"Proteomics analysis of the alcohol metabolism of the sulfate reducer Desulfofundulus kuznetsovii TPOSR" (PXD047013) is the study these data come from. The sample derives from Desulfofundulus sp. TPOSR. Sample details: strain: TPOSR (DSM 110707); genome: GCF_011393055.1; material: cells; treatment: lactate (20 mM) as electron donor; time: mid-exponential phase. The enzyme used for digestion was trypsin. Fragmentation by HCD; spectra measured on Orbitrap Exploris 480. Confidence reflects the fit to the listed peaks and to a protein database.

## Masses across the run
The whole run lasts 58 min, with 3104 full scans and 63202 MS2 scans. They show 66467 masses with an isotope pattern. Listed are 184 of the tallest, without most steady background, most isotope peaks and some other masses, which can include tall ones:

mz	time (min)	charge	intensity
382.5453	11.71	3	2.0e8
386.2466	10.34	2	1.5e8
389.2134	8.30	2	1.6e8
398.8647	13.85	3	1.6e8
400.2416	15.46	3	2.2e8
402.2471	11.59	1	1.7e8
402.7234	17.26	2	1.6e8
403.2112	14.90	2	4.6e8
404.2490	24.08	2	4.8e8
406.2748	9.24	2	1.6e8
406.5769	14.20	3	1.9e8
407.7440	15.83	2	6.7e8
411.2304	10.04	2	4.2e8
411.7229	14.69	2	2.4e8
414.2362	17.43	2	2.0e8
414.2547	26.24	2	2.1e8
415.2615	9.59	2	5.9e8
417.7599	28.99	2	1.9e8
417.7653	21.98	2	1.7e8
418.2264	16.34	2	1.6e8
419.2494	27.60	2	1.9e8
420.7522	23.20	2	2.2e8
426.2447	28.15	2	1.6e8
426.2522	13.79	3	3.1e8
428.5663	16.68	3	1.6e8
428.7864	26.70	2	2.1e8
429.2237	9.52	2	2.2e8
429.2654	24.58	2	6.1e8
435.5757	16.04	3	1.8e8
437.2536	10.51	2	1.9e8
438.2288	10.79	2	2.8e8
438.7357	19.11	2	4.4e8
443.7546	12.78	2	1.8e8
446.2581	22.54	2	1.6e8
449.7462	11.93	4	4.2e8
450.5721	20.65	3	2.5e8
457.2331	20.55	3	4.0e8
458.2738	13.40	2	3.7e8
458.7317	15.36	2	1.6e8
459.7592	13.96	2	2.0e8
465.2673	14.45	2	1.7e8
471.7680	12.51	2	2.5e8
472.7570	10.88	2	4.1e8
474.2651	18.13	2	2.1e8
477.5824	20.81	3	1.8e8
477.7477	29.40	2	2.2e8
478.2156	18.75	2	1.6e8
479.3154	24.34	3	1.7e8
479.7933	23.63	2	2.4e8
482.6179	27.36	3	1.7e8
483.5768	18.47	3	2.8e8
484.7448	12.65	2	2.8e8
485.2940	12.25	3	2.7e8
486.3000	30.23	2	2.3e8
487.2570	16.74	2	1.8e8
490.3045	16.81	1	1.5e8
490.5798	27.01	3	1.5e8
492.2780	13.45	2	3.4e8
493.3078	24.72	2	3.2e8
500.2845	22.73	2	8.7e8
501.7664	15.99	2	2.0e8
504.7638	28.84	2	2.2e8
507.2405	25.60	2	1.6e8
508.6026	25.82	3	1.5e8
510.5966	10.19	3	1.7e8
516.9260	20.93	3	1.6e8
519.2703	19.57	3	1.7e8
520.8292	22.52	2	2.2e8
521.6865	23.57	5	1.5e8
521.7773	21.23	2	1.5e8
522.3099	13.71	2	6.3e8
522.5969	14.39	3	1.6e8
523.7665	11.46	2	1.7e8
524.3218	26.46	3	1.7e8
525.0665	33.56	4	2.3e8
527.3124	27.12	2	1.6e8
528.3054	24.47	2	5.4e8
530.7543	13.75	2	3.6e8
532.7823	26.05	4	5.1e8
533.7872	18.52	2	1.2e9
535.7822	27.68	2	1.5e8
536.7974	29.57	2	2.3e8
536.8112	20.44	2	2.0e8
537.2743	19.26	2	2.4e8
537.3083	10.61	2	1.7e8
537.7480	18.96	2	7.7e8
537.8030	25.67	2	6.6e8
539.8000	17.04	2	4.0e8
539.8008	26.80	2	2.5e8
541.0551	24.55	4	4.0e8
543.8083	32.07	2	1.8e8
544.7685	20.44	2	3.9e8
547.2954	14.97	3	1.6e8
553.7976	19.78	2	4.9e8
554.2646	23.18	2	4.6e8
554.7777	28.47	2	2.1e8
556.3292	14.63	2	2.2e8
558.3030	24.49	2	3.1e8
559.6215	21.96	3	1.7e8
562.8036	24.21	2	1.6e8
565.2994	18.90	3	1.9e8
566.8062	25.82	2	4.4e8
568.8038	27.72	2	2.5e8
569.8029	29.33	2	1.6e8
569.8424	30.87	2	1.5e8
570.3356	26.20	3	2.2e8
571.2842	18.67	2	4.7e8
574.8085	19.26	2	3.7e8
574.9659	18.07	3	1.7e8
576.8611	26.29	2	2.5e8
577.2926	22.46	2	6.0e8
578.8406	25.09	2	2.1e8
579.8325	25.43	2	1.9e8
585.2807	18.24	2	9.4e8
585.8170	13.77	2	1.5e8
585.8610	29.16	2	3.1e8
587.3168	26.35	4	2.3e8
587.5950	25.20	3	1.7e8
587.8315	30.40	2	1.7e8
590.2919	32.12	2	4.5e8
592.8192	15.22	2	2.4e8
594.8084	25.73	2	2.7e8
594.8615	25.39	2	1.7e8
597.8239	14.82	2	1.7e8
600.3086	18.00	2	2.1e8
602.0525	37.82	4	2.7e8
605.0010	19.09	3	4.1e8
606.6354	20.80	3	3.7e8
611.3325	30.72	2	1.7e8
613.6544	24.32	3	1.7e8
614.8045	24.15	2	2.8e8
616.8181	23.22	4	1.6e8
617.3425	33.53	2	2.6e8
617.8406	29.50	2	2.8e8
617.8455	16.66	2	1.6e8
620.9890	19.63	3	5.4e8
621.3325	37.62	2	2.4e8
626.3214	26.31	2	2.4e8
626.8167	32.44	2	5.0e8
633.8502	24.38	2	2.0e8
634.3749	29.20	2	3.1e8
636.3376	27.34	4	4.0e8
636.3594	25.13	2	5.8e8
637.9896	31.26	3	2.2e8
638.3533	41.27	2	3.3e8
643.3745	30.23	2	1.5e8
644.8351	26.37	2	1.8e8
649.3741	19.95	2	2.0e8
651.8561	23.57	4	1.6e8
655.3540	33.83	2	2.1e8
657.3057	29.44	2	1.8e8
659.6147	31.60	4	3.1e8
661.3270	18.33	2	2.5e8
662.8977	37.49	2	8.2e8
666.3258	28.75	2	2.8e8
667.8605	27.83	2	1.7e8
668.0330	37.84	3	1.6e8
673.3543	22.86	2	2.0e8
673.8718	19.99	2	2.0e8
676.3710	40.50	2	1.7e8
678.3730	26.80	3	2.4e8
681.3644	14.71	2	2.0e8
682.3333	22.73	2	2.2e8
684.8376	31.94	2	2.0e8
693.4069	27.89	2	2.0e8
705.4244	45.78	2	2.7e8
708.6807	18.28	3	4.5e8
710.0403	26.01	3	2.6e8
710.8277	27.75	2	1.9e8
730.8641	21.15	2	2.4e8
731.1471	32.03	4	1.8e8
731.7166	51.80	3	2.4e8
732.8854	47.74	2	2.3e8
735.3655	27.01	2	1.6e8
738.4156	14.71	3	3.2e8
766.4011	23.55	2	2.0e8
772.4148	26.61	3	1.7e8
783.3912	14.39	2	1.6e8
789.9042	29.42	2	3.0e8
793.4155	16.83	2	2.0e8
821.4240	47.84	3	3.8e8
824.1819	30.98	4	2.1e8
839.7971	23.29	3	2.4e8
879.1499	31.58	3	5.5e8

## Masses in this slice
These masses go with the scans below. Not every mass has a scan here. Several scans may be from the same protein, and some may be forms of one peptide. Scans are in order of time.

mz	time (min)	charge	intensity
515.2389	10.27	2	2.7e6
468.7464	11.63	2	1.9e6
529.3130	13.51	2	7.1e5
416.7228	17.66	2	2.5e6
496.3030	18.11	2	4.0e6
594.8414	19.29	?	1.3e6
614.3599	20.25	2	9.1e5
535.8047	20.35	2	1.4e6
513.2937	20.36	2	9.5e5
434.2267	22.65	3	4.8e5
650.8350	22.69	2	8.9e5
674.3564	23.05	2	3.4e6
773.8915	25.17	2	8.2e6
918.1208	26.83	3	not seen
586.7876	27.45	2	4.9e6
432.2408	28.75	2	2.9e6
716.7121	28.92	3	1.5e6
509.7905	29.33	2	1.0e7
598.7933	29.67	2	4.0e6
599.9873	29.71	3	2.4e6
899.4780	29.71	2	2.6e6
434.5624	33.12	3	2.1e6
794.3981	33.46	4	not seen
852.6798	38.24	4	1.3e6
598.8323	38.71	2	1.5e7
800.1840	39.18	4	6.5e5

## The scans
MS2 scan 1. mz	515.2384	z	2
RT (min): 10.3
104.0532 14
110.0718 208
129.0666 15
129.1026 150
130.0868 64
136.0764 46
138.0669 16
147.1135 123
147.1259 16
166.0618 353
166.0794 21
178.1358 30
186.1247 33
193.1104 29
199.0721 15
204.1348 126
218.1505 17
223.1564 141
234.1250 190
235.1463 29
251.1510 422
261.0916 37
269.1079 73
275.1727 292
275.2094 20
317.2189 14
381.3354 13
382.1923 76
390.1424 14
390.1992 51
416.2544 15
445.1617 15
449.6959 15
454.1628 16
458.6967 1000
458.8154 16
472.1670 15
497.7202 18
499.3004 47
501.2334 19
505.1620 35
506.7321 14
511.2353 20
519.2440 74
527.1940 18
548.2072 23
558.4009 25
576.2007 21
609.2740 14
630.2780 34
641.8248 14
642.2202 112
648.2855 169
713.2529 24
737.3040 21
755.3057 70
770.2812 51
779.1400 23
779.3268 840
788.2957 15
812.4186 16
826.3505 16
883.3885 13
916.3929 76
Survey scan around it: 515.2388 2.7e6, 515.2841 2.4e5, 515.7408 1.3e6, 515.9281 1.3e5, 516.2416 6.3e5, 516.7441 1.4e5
Plausible peptides:
1. IHMEEDAGK, probability 0.99
Fragment ions:
m/z 458.6967: y8(2+)
m/z 779.3268: y7
m/z 251.1510: b2
m/z 275.1727: y3
m/z 110.0718: immonium H
m/z 648.2855: y6
m/z 129.1026: y1-18
m/z 223.1564: a2
m/z 204.1348: y2
m/z 147.1135: y1
m/z 916.3929: y8
m/z 382.1923: b3
m/z 519.2440: y5
m/z 269.1079: internal HM
m/z 755.3057: b6
m/z 130.0868: y1-17
m/z 390.1992: y4
m/z 261.0916: internal ME
m/z 505.1620: internal MEED
m/z 630.2780: y6-18
m/z 186.1247: y2-18
m/z 511.2353: b4
m/z 501.2334: y5-18
m/z 527.1940: internal HMEE
m/z 826.3505: b7
m/z 129.0666: internal AG
m/z 445.1617: internal EEDA
m/z 449.6959: y8-18(2+)
m/z 104.0532: immonium M

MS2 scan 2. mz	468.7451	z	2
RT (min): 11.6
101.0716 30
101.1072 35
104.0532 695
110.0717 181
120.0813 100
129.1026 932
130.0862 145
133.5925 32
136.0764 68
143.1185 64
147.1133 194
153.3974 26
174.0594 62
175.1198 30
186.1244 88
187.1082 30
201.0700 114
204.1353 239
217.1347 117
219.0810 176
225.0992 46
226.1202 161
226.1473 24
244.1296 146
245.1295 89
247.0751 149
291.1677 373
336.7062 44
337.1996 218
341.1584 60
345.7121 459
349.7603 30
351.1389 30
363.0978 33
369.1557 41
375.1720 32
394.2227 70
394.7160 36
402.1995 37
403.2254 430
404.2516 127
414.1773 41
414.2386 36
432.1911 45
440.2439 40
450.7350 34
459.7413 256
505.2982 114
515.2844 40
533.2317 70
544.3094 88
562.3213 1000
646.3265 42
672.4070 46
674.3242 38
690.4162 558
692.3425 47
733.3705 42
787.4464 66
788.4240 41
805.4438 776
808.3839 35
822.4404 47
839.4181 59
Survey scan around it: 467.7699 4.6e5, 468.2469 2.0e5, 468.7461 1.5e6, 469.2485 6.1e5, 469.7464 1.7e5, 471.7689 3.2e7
Plausible peptides:
1. MDKGTISGK, probability 0.99
Fragment ions:
m/z 562.3213: y6
m/z 129.1026: y1-18
m/z 805.4438: y8
m/z 104.0532: immonium M
m/z 690.4162: y7
m/z 345.7121: y7(2+)
m/z 403.2254: y8(2+)
m/z 291.1677: y3
m/z 459.7413: precursor-18(2+)
m/z 204.1353: y2
m/z 337.1996: y7-17(2+)
m/z 147.1133: y1
m/z 219.0810: a2
m/z 247.0751: b2
m/z 244.1296: internal DK
m/z 130.0862: y1-17
m/z 404.2516: y4
m/z 505.2982: y5
m/z 186.1244: y2-18
m/z 544.3094: y6-18
m/z 394.2227: y8-18(2+)
m/z 672.4070: y7-18
m/z 432.1911: b4
m/z 336.7062: y7-18(2+)
m/z 646.3265: b6
m/z 414.1773: b4-18
m/z 788.4240: y8-17
m/z 402.1995: internal DKGT
m/z 394.7160: y8-17(2+)
m/z 101.1072: immonium K
m/z 375.1720: b3
m/z 187.1082: y2-17

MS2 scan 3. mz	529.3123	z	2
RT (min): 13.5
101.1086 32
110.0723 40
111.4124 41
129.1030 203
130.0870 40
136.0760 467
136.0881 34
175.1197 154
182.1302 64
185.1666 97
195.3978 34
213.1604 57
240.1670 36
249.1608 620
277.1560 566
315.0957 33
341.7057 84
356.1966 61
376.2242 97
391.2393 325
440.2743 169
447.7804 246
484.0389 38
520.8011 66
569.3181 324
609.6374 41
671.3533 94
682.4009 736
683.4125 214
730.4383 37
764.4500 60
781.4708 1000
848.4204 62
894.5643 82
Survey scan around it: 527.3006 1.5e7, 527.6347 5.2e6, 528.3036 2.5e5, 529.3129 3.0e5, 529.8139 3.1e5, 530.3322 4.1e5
Plausible peptides:
1. YLVLEHKR, probability 0.99
Fragment ions:
m/z 781.4708: y6
m/z 682.4009: y5
m/z 249.1608: a2
m/z 277.1560: b2
m/z 136.0760: immonium Y
m/z 391.2393: y6(2+)
m/z 569.3181: y4
m/z 447.7804: y7(2+)
m/z 440.2743: y3
m/z 175.1197: y1
m/z 376.2242: b3
m/z 185.1666: internal LV-28
m/z 341.7057: y5(2+)
m/z 894.5643: y7
m/z 520.8011: precursor-17(2+)
m/z 764.4500: y6-17
m/z 213.1604: internal LV
m/z 110.0723: immonium H
m/z 101.1086: immonium K

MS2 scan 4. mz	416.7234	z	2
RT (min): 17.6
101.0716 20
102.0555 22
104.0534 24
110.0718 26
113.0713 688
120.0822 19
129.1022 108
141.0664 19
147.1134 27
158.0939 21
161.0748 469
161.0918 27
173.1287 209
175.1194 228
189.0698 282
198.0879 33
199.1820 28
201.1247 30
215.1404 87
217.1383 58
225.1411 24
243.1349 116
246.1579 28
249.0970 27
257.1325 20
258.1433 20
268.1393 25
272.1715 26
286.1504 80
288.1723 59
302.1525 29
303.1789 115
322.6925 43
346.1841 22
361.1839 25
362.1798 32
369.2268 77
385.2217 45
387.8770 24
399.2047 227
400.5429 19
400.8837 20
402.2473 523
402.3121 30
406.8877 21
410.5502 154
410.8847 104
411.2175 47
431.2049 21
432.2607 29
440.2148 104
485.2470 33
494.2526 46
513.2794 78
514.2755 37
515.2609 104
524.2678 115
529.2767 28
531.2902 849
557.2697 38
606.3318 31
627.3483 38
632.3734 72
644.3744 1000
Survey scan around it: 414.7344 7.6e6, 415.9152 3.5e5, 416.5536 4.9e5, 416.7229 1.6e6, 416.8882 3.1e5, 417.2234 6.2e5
Plausible peptides:
1. GMLEVQR, probability 0.85
Fragment ions:
m/z 644.3744: y5
m/z 531.2902: y4
m/z 402.2473: y3
m/z 161.0748: a2
m/z 189.0698: b2
m/z 175.1194: y1
m/z 243.1349: internal LE
m/z 303.1789: y2
m/z 215.1404: internal LE-28
m/z 286.1504: y2-17
m/z 513.2794: y4-18
m/z 385.2217: y3-17
m/z 322.6925: y5(2+)
m/z 627.3483: y5-17
m/z 302.1525: b3
m/z 104.0534: immonium M
m/z 102.0555: immonium E
m/z 158.0939: y1-17
m/z 101.0716: immonium Q

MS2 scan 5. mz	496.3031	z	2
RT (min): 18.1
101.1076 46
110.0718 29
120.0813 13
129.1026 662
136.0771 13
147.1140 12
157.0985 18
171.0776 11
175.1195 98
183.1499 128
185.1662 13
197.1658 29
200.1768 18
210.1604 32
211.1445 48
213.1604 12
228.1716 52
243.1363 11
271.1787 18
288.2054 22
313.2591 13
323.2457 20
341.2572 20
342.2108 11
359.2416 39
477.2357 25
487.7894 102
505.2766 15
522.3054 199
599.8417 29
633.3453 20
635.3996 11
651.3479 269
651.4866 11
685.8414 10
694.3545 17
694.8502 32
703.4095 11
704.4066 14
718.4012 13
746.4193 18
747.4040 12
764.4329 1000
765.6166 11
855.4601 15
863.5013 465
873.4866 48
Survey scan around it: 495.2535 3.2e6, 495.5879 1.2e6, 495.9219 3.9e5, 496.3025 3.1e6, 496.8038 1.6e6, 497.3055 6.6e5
Plausible peptides:
1. KVLEYAIR, probability 0.99
Fragment ions:
m/z 764.4329: y6
m/z 863.5013: y7
m/z 651.3479: y5
m/z 522.3054: y4
m/z 487.7894: precursor-17(2+)
m/z 175.1195: y1
m/z 228.1716: b2
m/z 211.1445: b2-17
m/z 101.1076: a1
m/z 359.2416: y3
m/z 210.1604: b2-18
m/z 477.2357: internal LEYA
m/z 288.2054: y2
m/z 341.2572: b3
m/z 323.2457: b3-18
m/z 271.1787: y2-17
m/z 746.4193: y6-18
m/z 200.1768: a2
m/z 505.2766: y4-17
m/z 704.4066: b6
m/z 313.2591: a3
m/z 136.0771: immonium Y
m/z 185.1662: internal VL-28
m/z 213.1604: internal VL
m/z 747.4040: y6-17
m/z 243.1363: internal LE
m/z 342.2108: y3-17

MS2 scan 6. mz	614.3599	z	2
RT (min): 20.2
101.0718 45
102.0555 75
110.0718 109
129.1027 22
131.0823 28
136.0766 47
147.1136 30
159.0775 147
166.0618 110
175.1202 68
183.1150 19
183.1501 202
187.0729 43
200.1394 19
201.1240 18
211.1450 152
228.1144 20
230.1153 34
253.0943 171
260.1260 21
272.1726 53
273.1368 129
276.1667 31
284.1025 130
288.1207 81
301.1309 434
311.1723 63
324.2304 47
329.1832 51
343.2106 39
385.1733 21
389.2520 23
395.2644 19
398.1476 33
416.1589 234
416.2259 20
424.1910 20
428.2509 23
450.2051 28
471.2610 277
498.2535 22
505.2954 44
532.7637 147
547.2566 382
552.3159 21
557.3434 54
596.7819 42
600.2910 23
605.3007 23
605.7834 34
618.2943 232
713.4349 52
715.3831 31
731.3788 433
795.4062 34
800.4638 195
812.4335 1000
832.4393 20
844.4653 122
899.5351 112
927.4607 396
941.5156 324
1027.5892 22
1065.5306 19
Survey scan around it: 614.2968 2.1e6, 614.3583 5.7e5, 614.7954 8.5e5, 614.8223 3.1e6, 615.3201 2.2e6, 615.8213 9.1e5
Plausible peptides:
1. VTQVSVGPAITR, probability 0.90
Fragment ions:
m/z 800.4638: y8
m/z 899.5351: y9
m/z 175.1202: y1
m/z 311.1723: b3-18
m/z 557.3434: y5
m/z 713.4349: y7
m/z 329.1832: b3
m/z 101.0718: immonium Q
m/z 505.2954: y10-18(2+)
m/z 276.1667: y2
m/z 428.2509: b4
m/z 389.2520: y3
m/z 498.2535: b5-17
m/z 1027.5892: y10
m/z 183.1150: b2-18
m/z 201.1240: b2
Probably mixed in: YHDPYYLTR, 2+, precursor 614.30. Ions: b2 301.1309, b3 416.1589, y4 552.3159, y5 715.3831, y6 812.4335, y7 927.4607

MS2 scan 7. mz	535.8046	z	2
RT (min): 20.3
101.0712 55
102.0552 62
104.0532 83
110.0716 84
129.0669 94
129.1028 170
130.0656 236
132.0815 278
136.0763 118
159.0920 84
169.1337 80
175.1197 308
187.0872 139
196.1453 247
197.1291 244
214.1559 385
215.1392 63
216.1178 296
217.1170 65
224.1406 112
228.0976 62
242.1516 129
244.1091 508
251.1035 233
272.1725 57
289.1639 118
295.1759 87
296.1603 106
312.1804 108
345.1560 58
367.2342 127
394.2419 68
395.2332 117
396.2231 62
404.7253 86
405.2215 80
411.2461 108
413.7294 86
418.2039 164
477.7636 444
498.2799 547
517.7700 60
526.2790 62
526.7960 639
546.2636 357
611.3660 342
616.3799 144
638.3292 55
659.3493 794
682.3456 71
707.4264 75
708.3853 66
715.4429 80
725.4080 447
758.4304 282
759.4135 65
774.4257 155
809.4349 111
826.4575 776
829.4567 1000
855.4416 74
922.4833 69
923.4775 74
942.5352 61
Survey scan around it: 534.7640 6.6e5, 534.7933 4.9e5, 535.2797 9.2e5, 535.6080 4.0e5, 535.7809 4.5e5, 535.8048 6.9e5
Plausible peptides:
1. QIAVLQEGGR, probability 0.99
Fragment ions:
m/z 829.4567: y8
m/z 659.3493: y6
m/z 526.7960: precursor-18(2+)
m/z 214.1559: a2
m/z 546.2636: y5
m/z 175.1197: y1
m/z 758.4304: y7
m/z 418.2039: y4
m/z 242.1516: b2
m/z 289.1639: y3
m/z 395.2332: b4-17
m/z 224.1406: b2-18
m/z 296.1603: b3-17
m/z 295.1759: b3-18
m/z 394.2419: b4-18
m/z 102.0552: immonium E
m/z 942.5352: y9
m/z 101.0712: a1

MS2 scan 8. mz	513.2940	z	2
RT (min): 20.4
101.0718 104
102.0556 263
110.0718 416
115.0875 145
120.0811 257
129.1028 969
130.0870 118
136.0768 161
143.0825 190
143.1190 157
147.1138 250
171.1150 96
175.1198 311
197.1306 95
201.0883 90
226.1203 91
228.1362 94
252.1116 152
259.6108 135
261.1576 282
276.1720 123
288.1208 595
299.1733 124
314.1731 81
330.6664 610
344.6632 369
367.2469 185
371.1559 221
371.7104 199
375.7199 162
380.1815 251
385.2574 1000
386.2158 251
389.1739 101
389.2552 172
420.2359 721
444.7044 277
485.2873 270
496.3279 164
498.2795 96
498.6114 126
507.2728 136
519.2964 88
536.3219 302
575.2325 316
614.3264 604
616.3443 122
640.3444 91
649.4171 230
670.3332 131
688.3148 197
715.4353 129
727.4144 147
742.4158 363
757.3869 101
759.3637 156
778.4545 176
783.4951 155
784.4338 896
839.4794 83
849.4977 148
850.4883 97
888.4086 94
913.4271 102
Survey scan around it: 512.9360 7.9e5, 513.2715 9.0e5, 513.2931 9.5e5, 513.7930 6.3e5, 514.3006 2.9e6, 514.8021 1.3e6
Plausible peptides:
1. AAVGIEVPNR, probability 0.99
Fragment ions:
m/z 784.4338: y7
m/z 614.3264: y5
m/z 175.1198: y1
m/z 485.2873: y4
m/z 102.0556: immonium E
m/z 386.2158: y3
m/z 143.0825: b2
m/z 727.4144: y6
m/z 115.0875: a2
m/z 299.1733: b4

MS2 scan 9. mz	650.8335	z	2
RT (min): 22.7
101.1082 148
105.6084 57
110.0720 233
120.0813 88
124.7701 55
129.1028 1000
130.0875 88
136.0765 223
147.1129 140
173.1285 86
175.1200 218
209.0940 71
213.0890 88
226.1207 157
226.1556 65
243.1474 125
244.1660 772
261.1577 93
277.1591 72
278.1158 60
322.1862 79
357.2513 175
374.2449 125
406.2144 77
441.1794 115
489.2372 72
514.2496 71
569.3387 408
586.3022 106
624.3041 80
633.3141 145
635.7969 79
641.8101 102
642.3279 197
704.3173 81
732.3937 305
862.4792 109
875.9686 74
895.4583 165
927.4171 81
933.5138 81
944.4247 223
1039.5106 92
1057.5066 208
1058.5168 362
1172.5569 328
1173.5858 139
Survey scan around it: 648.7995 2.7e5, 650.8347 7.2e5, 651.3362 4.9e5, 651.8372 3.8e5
Plausible peptides:
1. KNYYYPDLPK, probability 0.99
Fragment ions:
m/z 129.1028: y1-18
m/z 244.1660: y2
m/z 569.3387: y5
m/z 1058.5168: y8
m/z 1172.5569: y9
m/z 732.3937: y6
m/z 136.0765: immonium Y
m/z 944.4247: b7
m/z 1057.5066: b8
m/z 642.3279: precursor-17(2+)
m/z 357.2513: y3
m/z 895.4583: y7
m/z 226.1207: b2-17
m/z 101.1082: a1
m/z 147.1129: y1
m/z 243.1474: b2
m/z 441.1794: internal NYY
m/z 213.0890: internal PD
m/z 130.0875: y1-17
m/z 406.2144: b3
m/z 489.2372: internal YPDL
m/z 226.1556: y2-18
m/z 278.1158: internal NY

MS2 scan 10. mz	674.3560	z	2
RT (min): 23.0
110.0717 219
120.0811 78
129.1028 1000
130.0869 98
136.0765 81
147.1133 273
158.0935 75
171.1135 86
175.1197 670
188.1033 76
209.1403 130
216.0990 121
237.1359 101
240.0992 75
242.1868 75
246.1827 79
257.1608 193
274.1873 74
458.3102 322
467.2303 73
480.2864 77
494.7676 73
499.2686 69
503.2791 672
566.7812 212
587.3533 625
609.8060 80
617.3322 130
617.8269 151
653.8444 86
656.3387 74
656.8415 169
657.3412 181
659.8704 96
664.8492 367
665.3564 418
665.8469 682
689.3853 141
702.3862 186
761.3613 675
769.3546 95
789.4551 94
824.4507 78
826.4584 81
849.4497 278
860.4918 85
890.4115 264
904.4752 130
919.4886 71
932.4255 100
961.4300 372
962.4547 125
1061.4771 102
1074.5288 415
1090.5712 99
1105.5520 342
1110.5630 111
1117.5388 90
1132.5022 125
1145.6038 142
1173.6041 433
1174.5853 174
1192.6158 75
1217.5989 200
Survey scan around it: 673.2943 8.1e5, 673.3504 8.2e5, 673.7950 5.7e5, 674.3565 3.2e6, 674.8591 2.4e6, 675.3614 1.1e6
Plausible peptides:
1. LGGDRFDEAIVR, probability 0.99
Fragment ions:
m/z 665.8469: precursor-17(2+)
m/z 761.3613: b7
m/z 503.2791: y8(2+)
m/z 175.1197: y1
m/z 587.3533: y5
m/z 1173.6041: b11
m/z 665.3564: precursor-18(2+)
m/z 1074.5288: b10
m/z 961.4300: b9
m/z 458.3102: y4
m/z 849.4497: y7
m/z 890.4115: b8
m/z 1217.5989: y11-17
m/z 257.1608: y2-17
m/z 702.3862: y6
m/z 1145.6038: a11
m/z 171.1135: b2
m/z 120.0811: immonium F
m/z 158.0935: y1-17
m/z 274.1873: y2
m/z 494.7676: y8-17(2+)
m/z 499.2686: b5

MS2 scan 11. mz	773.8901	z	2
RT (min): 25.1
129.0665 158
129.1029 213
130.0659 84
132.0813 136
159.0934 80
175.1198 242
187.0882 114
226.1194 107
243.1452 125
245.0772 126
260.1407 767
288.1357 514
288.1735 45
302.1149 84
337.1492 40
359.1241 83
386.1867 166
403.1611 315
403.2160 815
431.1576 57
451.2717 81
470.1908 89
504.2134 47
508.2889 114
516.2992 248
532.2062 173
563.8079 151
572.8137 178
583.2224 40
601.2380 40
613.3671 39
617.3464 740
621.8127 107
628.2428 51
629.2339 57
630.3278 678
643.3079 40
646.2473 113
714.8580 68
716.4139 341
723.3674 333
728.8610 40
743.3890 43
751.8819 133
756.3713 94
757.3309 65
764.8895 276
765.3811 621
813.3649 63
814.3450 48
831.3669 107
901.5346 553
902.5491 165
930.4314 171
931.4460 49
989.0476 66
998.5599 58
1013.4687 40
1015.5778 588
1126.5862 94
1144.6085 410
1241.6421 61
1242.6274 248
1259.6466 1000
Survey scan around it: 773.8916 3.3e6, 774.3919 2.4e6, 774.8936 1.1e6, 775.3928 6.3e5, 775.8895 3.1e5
Plausible peptides:
1. TWDENKGVTLPMR, probability 0.99
Fragment ions:
m/z 1259.6466: y11
m/z 403.2160: y3
m/z 260.1407: a2
m/z 617.3464: y5
m/z 630.3278: y11(2+)
m/z 765.3811: precursor-17(2+)
m/z 1015.5778: y9
m/z 901.5346: y8
m/z 288.1357: b2
m/z 716.4139: y6
m/z 723.3674: y12(2+)
m/z 403.1611: b3
m/z 764.8895: precursor-18(2+)
m/z 516.2992: y4
m/z 1242.6274: y11-17
m/z 175.1198: y1
m/z 572.8137: y10(2+)
m/z 532.2062: b4
m/z 930.4314: b8
m/z 386.1867: y3-17
m/z 563.8079: y10-18(2+)
m/z 245.0772: internal DE
m/z 243.1452: internal NK
m/z 508.2889: y9(2+)
m/z 646.2473: b5
m/z 621.8127: y11-17(2+)
m/z 831.3669: b7
m/z 302.1149: internal WD
m/z 359.1241: internal DEN
m/z 451.2717: y8(2+)
m/z 159.0934: immonium W
m/z 714.8580: y12-17(2+)
m/z 1241.6421: y11-18
m/z 431.1576: internal WDE
m/z 628.2428: b5-18
m/z 814.3450: b7-17
m/z 504.2134: a4
m/z 1013.4687: b9-18

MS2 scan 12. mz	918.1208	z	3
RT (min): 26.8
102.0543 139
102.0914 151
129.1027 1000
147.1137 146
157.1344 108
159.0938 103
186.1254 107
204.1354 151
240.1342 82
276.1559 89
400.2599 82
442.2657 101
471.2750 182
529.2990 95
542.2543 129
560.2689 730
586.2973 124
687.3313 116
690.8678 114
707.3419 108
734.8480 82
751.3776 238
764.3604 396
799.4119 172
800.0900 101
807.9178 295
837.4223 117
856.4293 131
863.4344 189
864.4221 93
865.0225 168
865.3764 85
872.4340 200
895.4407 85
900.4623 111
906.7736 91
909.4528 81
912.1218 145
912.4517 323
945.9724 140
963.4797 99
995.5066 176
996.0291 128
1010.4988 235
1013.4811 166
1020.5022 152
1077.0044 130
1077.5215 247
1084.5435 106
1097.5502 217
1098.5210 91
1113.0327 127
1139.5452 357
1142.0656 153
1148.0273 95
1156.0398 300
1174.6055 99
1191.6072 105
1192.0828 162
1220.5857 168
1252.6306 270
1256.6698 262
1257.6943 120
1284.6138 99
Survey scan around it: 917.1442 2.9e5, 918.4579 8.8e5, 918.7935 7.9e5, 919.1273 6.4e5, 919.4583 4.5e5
Plausible peptides:
1. AIKESAGAWSDENHPELQTVVDVEK, probability 0.90
Fragment ions:
m/z 129.1027: y1-18
m/z 912.4517: precursor-17(3+)
m/z 1156.0398: y21(2+)
m/z 1256.6698: y11
m/z 147.1137: y1
m/z 912.1218: precursor-18(3+)
m/z 102.0543: immonium E
m/z 1077.0044: y19(2+)
m/z 900.4623: y8-17
m/z 157.1344: a2
m/z 159.0938: immonium W
m/z 442.2657: b4
m/z 1284.6138: y23(2+)
m/z 529.2990: b5
m/z 1098.5210: b11-18
m/z 276.1559: y2

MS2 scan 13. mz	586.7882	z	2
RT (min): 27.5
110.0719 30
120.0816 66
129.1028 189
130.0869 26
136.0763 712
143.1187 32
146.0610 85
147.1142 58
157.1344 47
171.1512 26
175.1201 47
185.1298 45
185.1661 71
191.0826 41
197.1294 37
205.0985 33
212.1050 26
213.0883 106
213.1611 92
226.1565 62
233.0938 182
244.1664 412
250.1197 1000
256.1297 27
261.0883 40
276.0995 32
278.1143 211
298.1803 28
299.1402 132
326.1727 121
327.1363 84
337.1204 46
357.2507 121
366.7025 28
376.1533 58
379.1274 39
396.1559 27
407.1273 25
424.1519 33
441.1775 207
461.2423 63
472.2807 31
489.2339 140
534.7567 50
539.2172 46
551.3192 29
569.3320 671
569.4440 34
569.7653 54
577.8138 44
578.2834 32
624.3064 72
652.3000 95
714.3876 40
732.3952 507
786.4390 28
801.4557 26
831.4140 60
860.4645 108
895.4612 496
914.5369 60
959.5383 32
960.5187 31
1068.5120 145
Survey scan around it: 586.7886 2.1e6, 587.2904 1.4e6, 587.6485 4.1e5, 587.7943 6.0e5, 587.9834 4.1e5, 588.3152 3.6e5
Against scan 9, this peptide measures about 128.09 Da lighter. Recurring here: scan 9's y1, y2, y3, y5, y6 and y7.
Plausible peptides:
1. NYYYPDLPK, probability 0.99
Fragment ions:
m/z 250.1197: a2
m/z 136.0763: immonium Y
m/z 569.3320: y5
m/z 732.3952: y6
m/z 895.4612: y7
m/z 244.1664: y2
m/z 278.1143: b2
m/z 441.1775: b3
m/z 129.1028: y1-18
m/z 489.2339: internal YPDL
m/z 299.1402: internal YY-28
m/z 357.2507: y3
m/z 326.1727: internal PDL
m/z 213.0883: internal PD
m/z 327.1363: internal YY
m/z 226.1565: y2-18
m/z 376.1533: internal YPD
m/z 147.1142: y1
m/z 539.2172: internal YYPD
m/z 261.0883: b2-17
m/z 714.3876: y6-18
m/z 424.1519: b3-17
m/z 472.2807: y4
m/z 551.3192: y5-18
m/z 366.7025: y6(2+)
m/z 130.0869: y1-17

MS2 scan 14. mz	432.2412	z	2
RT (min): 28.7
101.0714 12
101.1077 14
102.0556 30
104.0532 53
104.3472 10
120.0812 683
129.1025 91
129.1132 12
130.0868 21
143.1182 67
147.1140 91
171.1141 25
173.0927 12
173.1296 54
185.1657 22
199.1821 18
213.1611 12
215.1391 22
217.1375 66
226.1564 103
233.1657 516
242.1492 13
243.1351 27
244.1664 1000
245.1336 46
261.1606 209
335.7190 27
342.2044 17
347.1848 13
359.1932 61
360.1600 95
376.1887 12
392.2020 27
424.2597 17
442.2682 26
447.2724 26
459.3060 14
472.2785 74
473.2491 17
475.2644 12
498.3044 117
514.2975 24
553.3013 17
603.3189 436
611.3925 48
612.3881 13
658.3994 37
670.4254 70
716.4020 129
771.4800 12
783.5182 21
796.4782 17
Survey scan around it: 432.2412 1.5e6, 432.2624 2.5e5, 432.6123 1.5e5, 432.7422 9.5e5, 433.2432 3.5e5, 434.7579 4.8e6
Plausible peptides:
1. FLMIDPK, probability 0.99
Fragment ions:
m/z 244.1664: y2
m/z 120.0812: immonium F
m/z 233.1657: a2
m/z 603.3189: y5
m/z 261.1606: b2
m/z 716.4020: y6
m/z 226.1564: y2-18
m/z 360.1600: internal MID
m/z 129.1025: y1-18
m/z 147.1140: y1
m/z 472.2785: y4
m/z 217.1375: internal LM-28
m/z 359.1932: y3
m/z 104.0532: immonium M
m/z 245.1336: internal LM
m/z 392.2020: b3
m/z 130.0868: y1-17
m/z 101.1077: immonium K

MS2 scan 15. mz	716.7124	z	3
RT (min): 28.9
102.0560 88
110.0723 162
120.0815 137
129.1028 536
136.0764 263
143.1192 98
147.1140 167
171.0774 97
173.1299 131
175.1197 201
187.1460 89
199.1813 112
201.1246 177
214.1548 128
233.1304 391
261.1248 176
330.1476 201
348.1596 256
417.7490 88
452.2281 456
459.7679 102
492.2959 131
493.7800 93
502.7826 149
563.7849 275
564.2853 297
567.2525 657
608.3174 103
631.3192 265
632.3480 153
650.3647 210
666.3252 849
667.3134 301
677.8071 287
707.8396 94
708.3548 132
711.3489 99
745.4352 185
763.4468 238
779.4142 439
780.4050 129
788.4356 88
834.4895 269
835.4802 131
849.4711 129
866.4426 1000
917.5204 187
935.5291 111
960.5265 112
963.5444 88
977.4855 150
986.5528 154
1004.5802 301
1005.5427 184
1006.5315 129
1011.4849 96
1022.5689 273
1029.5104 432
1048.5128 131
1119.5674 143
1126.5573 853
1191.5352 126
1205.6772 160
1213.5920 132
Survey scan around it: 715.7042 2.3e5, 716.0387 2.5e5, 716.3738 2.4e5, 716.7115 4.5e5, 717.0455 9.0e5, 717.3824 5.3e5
Plausible peptides:
1. LIHQGTIATSPYSLVDYNR, probability 0.99
Fragment ions:
m/z 866.4426: y7
m/z 1126.5573: y9
m/z 666.3252: y5
m/z 567.2525: y4
m/z 452.2281: y3
m/z 779.4142: y6
m/z 1029.5104: y8
m/z 233.1304: internal PY-28
m/z 564.2853: y9(2+)+i
m/z 563.7849: y9(2+)
m/z 1022.5689: b10
m/z 834.4895: b8
m/z 136.0764: immonium Y
m/z 348.1596: internal SPY
m/z 763.4468: b7
m/z 650.3647: b6
m/z 330.1476: internal SPY-18
m/z 175.1197: y1
m/z 917.5204: b9-18
m/z 745.4352: b7-18
m/z 1005.5427: b10-17
m/z 201.1246: internal SL
m/z 261.1248: internal PY
m/z 110.0723: immonium H
m/z 632.3480: b6-18
m/z 502.7826: b10-18(2+)
m/z 1213.5920: y10
m/z 492.2959: b4
m/z 173.1299: internal SL-28
m/z 199.1813: a2
m/z 935.5291: b9
m/z 1011.4849: y8-18
m/z 417.7490: b8(2+)

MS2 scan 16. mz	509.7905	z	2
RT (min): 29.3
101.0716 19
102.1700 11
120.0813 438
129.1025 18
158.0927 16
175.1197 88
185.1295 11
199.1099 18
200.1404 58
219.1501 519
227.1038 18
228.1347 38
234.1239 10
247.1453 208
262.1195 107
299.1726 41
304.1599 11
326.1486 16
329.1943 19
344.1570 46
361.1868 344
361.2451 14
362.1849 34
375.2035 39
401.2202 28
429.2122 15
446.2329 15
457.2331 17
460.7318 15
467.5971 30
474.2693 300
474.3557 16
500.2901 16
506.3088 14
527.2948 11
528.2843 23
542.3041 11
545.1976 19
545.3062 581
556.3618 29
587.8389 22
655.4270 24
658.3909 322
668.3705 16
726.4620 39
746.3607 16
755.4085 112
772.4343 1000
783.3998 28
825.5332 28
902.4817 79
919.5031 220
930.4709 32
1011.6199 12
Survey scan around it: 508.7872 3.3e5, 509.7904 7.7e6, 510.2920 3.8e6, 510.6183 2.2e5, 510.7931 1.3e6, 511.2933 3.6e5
Plausible peptides:
1. VFNLAIGER, probability 0.99
Fragment ions:
m/z 772.4343: y7
m/z 545.3062: b5
m/z 219.1501: a2
m/z 120.0813: immonium F
m/z 361.1868: b3
m/z 658.3909: b6
m/z 474.2693: b4
m/z 919.5031: y8
m/z 247.1453: b2
m/z 755.4085: y7-17
m/z 262.1195: internal FN
m/z 175.1197: y1
m/z 902.4817: y8-17
m/z 200.1404: internal NL-28
m/z 344.1570: b3-17
m/z 299.1726: internal NLA
m/z 375.2035: internal FNL
m/z 228.1347: internal NL
m/z 528.2843: b5-17
m/z 457.2331: y4-17
m/z 158.0927: y1-17
m/z 304.1599: y2
m/z 185.1295: internal LA
m/z 527.2948: b5-18
m/z 234.1239: internal FN-28
Probably mixed in: GAPEYWVAVVKPGR, 3+, precursor 510.28. Ions: y3 329.1943, y6 655.4270, y7 726.4620, y8 825.5332

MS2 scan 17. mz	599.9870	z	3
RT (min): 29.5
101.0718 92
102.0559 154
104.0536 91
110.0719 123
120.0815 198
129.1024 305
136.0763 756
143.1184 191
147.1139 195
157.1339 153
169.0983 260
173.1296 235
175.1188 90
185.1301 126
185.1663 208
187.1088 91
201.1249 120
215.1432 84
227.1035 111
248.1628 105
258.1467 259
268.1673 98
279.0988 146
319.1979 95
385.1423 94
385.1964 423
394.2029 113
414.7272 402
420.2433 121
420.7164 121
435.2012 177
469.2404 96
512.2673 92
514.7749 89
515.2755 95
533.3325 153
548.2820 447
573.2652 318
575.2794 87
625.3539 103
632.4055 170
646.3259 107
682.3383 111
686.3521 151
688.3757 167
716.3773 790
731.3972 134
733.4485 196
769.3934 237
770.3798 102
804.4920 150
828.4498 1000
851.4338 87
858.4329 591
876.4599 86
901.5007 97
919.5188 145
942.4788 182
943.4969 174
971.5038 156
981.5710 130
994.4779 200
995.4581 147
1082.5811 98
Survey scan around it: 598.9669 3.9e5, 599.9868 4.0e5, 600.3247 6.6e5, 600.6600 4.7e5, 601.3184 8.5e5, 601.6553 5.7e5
Plausible peptides:
1. RYDLPAYDATVLTATK, probability 0.99
Fragment ions:
m/z 716.3773: b6
m/z 136.0763: immonium Y
m/z 548.2820: b4
m/z 129.1024: y1-18
m/z 994.4779: b8
m/z 733.4485: y7
m/z 147.1139: y1
m/z 435.2012: b3
m/z 632.4055: y6
m/z 533.3325: y5
m/z 804.4920: y8
m/z 919.5188: y9
m/z 420.2433: y4
m/z 248.1628: y2
m/z 1082.5811: y10
m/z 901.5007: y9-18
m/z 319.1979: y3
m/z 575.2794: b10-17(2+)

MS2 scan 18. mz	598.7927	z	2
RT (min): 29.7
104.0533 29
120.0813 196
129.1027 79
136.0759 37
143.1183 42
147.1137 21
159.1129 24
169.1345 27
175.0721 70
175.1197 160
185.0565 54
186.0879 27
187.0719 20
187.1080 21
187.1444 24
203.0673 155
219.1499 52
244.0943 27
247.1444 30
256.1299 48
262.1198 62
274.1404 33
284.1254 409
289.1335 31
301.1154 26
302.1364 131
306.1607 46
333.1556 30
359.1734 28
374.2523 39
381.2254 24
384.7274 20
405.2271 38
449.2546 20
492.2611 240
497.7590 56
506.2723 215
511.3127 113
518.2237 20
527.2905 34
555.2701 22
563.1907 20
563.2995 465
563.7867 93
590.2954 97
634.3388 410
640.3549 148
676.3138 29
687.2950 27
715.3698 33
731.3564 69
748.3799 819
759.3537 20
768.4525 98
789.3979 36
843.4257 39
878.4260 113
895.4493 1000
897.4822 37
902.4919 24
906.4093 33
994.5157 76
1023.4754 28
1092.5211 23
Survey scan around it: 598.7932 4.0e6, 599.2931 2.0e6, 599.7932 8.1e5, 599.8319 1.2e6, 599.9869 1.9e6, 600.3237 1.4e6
Plausible peptides:
1. DSVFNAASVMR, probability 0.99
Fragment ions:
m/z 895.4493: y8
m/z 748.3799: y7
m/z 563.2995: y5
m/z 634.3388: y6
m/z 284.1254: b3-18
m/z 492.2611: y4
m/z 120.0813: immonium F
m/z 175.1197: y1
m/z 203.0673: b2
m/z 302.1364: b3
m/z 878.4260: y8-17
m/z 994.5157: y9
m/z 175.0721: a2
m/z 731.3564: y7-17
m/z 262.1198: internal FN
m/z 497.7590: y9(2+)
m/z 185.0565: b2-18
m/z 219.1499: internal VF-28
m/z 306.1607: y2
m/z 405.2271: y3
m/z 274.1404: a3
m/z 289.1335: y2-17
m/z 247.1444: internal VF
m/z 333.1556: internal FNA
m/z 104.0533: immonium M
m/z 186.0879: internal NA
m/z 159.1129: internal SV-28
m/z 187.1080: internal SV

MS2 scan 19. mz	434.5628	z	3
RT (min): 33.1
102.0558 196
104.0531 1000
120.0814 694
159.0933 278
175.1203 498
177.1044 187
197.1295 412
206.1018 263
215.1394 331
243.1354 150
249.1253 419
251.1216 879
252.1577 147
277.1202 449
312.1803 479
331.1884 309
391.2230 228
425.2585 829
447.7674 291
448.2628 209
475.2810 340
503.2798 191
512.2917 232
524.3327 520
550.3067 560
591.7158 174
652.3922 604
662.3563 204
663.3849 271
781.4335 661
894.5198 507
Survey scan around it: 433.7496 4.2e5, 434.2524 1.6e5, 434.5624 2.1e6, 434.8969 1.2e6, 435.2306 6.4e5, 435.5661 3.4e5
Plausible peptides:
1. MFELEQVLHR, probability 0.99
Fragment ions:
m/z 104.0531: immonium M
m/z 251.1216: a2
m/z 425.2585: y3
m/z 120.0814: immonium F
m/z 781.4335: y6
m/z 652.3922: y5
m/z 524.3327: y4
m/z 894.5198: y7
m/z 175.1203: y1
m/z 312.1803: y2
m/z 277.1202: internal FE
m/z 249.1253: internal FE-28
m/z 215.1394: internal EL-28
m/z 447.7674: y7(2+)
m/z 512.2917: y8(2+)
m/z 391.2230: y6(2+)
m/z 102.0558: immonium E
m/z 503.2798: y8-18(2+)
m/z 243.1354: internal EL

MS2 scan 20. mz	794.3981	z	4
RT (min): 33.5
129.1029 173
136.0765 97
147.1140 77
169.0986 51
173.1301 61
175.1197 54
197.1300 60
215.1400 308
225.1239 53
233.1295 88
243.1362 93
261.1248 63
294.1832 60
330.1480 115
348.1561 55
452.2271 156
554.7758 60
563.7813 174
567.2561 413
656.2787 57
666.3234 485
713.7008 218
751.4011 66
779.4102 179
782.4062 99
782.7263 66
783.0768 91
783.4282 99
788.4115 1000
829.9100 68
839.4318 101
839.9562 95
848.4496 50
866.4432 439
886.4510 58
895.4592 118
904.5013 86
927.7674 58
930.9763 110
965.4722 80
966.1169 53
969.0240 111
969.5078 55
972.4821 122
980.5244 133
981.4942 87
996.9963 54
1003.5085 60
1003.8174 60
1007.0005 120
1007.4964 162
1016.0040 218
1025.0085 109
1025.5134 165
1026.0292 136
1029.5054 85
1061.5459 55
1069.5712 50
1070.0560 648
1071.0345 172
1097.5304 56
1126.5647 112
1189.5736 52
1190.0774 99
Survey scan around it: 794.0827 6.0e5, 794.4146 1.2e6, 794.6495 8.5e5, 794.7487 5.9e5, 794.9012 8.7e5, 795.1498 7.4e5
Compared with scan 15, this peptide measures about 1026.45 Da heavier. Shared peaks include that scan's y3, y4, y5, y6, y7, y8, y9 and y9(2+). Shifted by that mass, divided by the ion's charge: that scan's b8(2+) to 930.9763 (b17(2+) here).
Plausible peptides:
1. IHM[+15.9949]EEDAGKLIHQGTIATSPYSLVDYNR, probability 0.90
Fragment ions:
m/z 666.3234: y5
m/z 866.4432: y7
m/z 567.2561: y4
m/z 1016.0040: b19-18(2+)
m/z 779.4102: y6
m/z 563.7813: y9(2+)
m/z 1025.5134: b19(2+)+i
m/z 452.2271: y3
m/z 972.4821: b18-18(2+)
m/z 895.4592: b16(2+)
m/z 330.1480: internal SPY-18
m/z 1126.5647: y9
m/z 930.9763: b17(2+)
m/z 1025.0085: b19(2+)
m/z 1190.0774: b22-17(2+)
m/z 136.0765: immonium Y
m/z 981.4942: b18(2+)
m/z 1029.5054: y8
m/z 829.9100: b15-18(2+)
m/z 554.7758: y9-18(2+)
m/z 886.4510: b16-18(2+)
m/z 656.2787: b5
m/z 348.1561: internal SPY
m/z 175.1197: y1
m/z 1189.5736: b22-18(2+)

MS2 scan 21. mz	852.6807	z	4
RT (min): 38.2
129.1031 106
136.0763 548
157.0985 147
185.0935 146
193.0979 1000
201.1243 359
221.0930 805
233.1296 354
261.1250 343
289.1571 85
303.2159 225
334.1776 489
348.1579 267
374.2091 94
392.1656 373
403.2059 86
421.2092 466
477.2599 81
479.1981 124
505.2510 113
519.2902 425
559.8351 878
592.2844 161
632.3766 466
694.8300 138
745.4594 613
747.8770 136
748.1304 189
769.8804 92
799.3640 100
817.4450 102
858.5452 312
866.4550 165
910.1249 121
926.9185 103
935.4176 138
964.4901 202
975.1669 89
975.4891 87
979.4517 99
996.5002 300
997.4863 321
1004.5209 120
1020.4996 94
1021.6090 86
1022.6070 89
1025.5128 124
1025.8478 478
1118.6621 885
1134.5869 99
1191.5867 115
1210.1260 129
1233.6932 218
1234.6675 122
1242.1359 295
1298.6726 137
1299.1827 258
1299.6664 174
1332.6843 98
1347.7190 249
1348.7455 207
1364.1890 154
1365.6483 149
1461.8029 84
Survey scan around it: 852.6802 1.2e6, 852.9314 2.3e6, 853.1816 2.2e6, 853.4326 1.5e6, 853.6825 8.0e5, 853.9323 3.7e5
Plausible peptides:
1. GYISPYMITDTEKM[+15.9949]EATLNDPYILITDRK, probability 0.75
Fragment ions:
m/z 193.0979: a2
m/z 1118.6621: y9
m/z 559.8351: y9(2+)
m/z 221.0930: b2
m/z 745.4594: y6
m/z 136.0763: immonium Y
m/z 334.1776: b3
m/z 421.2092: b4
m/z 632.3766: y5
m/z 519.2902: y4
m/z 392.1656: internal PYM
m/z 201.1243: internal IS
m/z 233.1296: internal PY-28
m/z 261.1250: internal PY
m/z 858.5452: y7
m/z 996.5002: y25(3+)
m/z 1242.1359: y21(2+)
m/z 348.1579: internal SPY
m/z 1299.1827: y22(2+)+i
m/z 303.2159: y2
m/z 1233.6932: y10
m/z 1364.1890: y23(2+)
m/z 157.0985: internal SP-28
m/z 185.0935: internal SP
m/z 1298.6726: y22(2+)
m/z 1210.1260: y21-64(2+)
m/z 479.1981: internal SPYM
m/z 1025.5128: y26(3+)
m/z 505.2510: internal PYMI
m/z 129.1031: y1-18
m/z 374.2091: internal PYI
m/z 1022.6070: y8+i
m/z 1021.6090: y8

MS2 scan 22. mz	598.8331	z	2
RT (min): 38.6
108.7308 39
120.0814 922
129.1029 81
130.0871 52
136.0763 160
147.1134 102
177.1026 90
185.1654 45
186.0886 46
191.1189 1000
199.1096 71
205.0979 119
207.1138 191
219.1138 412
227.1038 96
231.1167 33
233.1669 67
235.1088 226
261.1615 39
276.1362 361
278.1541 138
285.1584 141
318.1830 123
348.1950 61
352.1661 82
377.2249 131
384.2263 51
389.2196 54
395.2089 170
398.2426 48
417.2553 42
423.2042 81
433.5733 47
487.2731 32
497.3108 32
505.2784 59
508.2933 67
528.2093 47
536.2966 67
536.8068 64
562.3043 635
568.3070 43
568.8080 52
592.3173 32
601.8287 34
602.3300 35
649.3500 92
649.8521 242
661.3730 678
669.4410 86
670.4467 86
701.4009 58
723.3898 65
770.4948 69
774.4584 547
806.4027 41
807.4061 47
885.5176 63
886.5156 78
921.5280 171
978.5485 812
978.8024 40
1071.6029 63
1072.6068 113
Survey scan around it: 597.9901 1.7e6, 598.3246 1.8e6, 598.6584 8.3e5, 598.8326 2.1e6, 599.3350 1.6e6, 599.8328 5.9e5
Plausible peptides:
1. AFGFLVGQVMK, probability 0.99
Fragment ions:
m/z 191.1189: a2
m/z 120.0814: immonium F
m/z 978.5485: y9
m/z 661.3730: y6
m/z 562.3043: y5
m/z 774.4584: y7
m/z 219.1138: b2
m/z 276.1362: b3
m/z 921.5280: y8
m/z 395.2089: a4
m/z 285.1584: internal VGQ
m/z 278.1541: y2
m/z 377.2249: y3
m/z 318.1830: internal GFL
m/z 205.0979: internal FG
m/z 147.1134: y1
m/z 177.1026: internal FG-28
m/z 352.1661: internal FGF
m/z 129.1029: y1-18
m/z 423.2042: b4
m/z 233.1669: internal FL-28
m/z 505.2784: y4
m/z 130.0871: y1-17
m/z 384.2263: internal VGQV
m/z 398.2426: internal LVGQ
m/z 186.0886: internal GQ
m/z 261.1615: internal FL
m/z 231.1167: internal VM
m/z 487.2731: y4-18
Probably mixed in: AYLFPEWDTPIKVGR, 3+, precursor 597.99. Ions: b2 235.1088, b3 348.1950, b5 592.3173, y6 669.4410, y7 770.4948, y8 885.5176, y9 1071.6029

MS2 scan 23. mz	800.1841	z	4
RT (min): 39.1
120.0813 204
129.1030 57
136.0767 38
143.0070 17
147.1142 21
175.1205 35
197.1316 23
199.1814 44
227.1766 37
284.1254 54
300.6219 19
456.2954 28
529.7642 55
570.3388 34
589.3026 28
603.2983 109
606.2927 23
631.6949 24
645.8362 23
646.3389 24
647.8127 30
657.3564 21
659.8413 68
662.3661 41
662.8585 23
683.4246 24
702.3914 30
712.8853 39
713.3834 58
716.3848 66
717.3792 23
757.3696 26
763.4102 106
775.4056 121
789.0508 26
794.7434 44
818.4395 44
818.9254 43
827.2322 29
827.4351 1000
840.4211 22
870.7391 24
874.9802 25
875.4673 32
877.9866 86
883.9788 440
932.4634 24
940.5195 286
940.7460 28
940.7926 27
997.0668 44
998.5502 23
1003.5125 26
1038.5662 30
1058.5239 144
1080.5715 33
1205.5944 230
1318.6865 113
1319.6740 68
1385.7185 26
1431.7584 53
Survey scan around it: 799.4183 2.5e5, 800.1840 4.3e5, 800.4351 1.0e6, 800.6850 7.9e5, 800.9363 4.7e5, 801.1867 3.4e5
Plausible peptides:
1. KLFEEGAPADFILIGATTREPEEINPAIR, probability 0.99
Fragment ions:
m/z 827.4351: y15(2+)
m/z 883.9788: y16(2+)
m/z 940.5195: y17(2+)
m/z 1205.5944: b11
m/z 120.0813: immonium F
m/z 1058.5239: b10
m/z 775.4056: b7
m/z 1318.6865: b12
m/z 603.2983: b11(2+)
m/z 763.4102: y13(2+)
m/z 659.8413: b12(2+)
m/z 716.3848: b13(2+)
m/z 713.3834: y12(2+)+i
m/z 529.7642: b10(2+)
m/z 284.1254: internal PAD
m/z 1431.7584: b13
m/z 818.4395: y15-18(2+)
m/z 997.0668: y18(2+)
m/z 199.1814: internal IL-28
m/z 818.9254: y15-17(2+)
m/z 662.3661: y11(2+)
m/z 712.8853: y12(2+)
m/z 227.1766: internal IL
m/z 175.1205: y1
m/z 570.3388: y5
m/z 1080.5715: b20(2+)
m/z 875.4673: y16-17(2+)
m/z 1038.5662: y9
m/z 456.2954: y4
m/z 874.9802: y16-18(2+)
m/z 683.4246: y6

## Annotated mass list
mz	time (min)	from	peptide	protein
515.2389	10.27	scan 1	IHMEEDAGK	gatB
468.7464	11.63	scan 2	MDKGTISGK	gatB
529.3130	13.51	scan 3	YLVLEHKR	Radical SAM family uncharacterized protein (A0A1M6FIS1)
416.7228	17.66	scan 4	GMLEVQR	Radical SAM family uncharacterized protein (A0A1M6FIS1)
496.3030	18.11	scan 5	KVLEYAIR	gatB
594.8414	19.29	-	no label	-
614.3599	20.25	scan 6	VTQVSVGPAITR	DNA segregation ATPase FtsK/SpoIIIE, S-DNA-T family (A0A1M6BB59)
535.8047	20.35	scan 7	QIAVLQEGGR	gatB
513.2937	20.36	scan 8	AAVGIEVPNR	DNA segregation ATPase FtsK/SpoIIIE, S-DNA-T family (A0A1M6BB59)
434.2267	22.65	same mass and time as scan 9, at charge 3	KNYYYPDLPK	gatB
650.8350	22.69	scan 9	KNYYYPDLPK	gatB
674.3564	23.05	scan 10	LGGDRFDEAIVR	mreB
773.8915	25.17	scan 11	TWDENKGVTLPMR	gatB
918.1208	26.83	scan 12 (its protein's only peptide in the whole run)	AIKESAGAWSDENHPELQTVVDVEK	Post-segregation antitoxin CcdA (A0A1M6I0S1) (rests on one peptide)
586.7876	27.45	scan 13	NYYYPDLPK	gatB
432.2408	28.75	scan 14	FLMIDPK	DNA segregation ATPase FtsK/SpoIIIE, S-DNA-T family (A0A1M6BB59)
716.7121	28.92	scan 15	LIHQGTIATSPYSLVDYNR	gatB
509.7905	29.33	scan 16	VFNLAIGER	mreB
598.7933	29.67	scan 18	DSVFNAASVMR	endopeptidase La (A0A1M6D3Z8)
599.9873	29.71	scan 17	RYDLPAYDATVLTATK	gatB
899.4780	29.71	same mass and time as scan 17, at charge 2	RYDLPAYDATVLTATK	gatB
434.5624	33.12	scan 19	MFELEQVLHR	Radical SAM family uncharacterized protein (A0A1M6FIS1)
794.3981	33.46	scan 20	IHM[+15.9949]EEDAGKLIHQGTIATSPYSLVDYNR	gatB
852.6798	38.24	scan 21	GYISPYMITDTEKM[+15.9949]EATLNDPYILITDRK (uncertain)	-
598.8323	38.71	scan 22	AFGFLVGQVMK	gatB
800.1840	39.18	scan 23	KLFEEGAPADFILIGATTREPEEINPAIR	endopeptidase La (A0A1M6D3Z8)

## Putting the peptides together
- Scans 1, 2, 5, 7, 9, 11, 13, 15, 17, 20 and 22: 11 peptides of Aspartyl/glutamyl-tRNA(Asn/Gln) amidotransferase subunit B (gatB, A0A1M6ITQ7, Desulfofundulus thermosubterraneus). These scans cover residues 55-62, 80-89, 122-149, 237-246, 253-265, 312-327, 382-390 and 449-459 of its 481 residues.
- Scans 3, 4 and 19: 3 peptides of Radical SAM family uncharacterized protein (SAMN02745219_01483, A0A1M6FIS1, Desulfofundulus thermosubterraneus). These scans cover residues 1-10, 258-264 and 573-580 of its 619 residues.
- Scans 6, 8 and 14: 3 peptides of DNA segregation ATPase FtsK/SpoIIIE, S-DNA-T family (SAMN02745219_00374, A0A1M6BB59, Desulfofundulus thermosubterraneus). These scans cover residues 304-315, 355-364 and 442-448 of its 756 residues.
- Scans 10 and 16: 2 peptides of Cell shape-determining protein MreB (mreB, A0A1M6HPR8, Desulfofundulus thermosubterraneus). These scans cover residues 179-190 and 195-203 of its 347 residues.
- Scans 18 and 23: 2 peptides of endopeptidase La (SAMN02745219_00817, A0A1M6D3Z8, Desulfofundulus thermosubterraneus). These scans cover residues 337-365 and 511-521 of its 637 residues.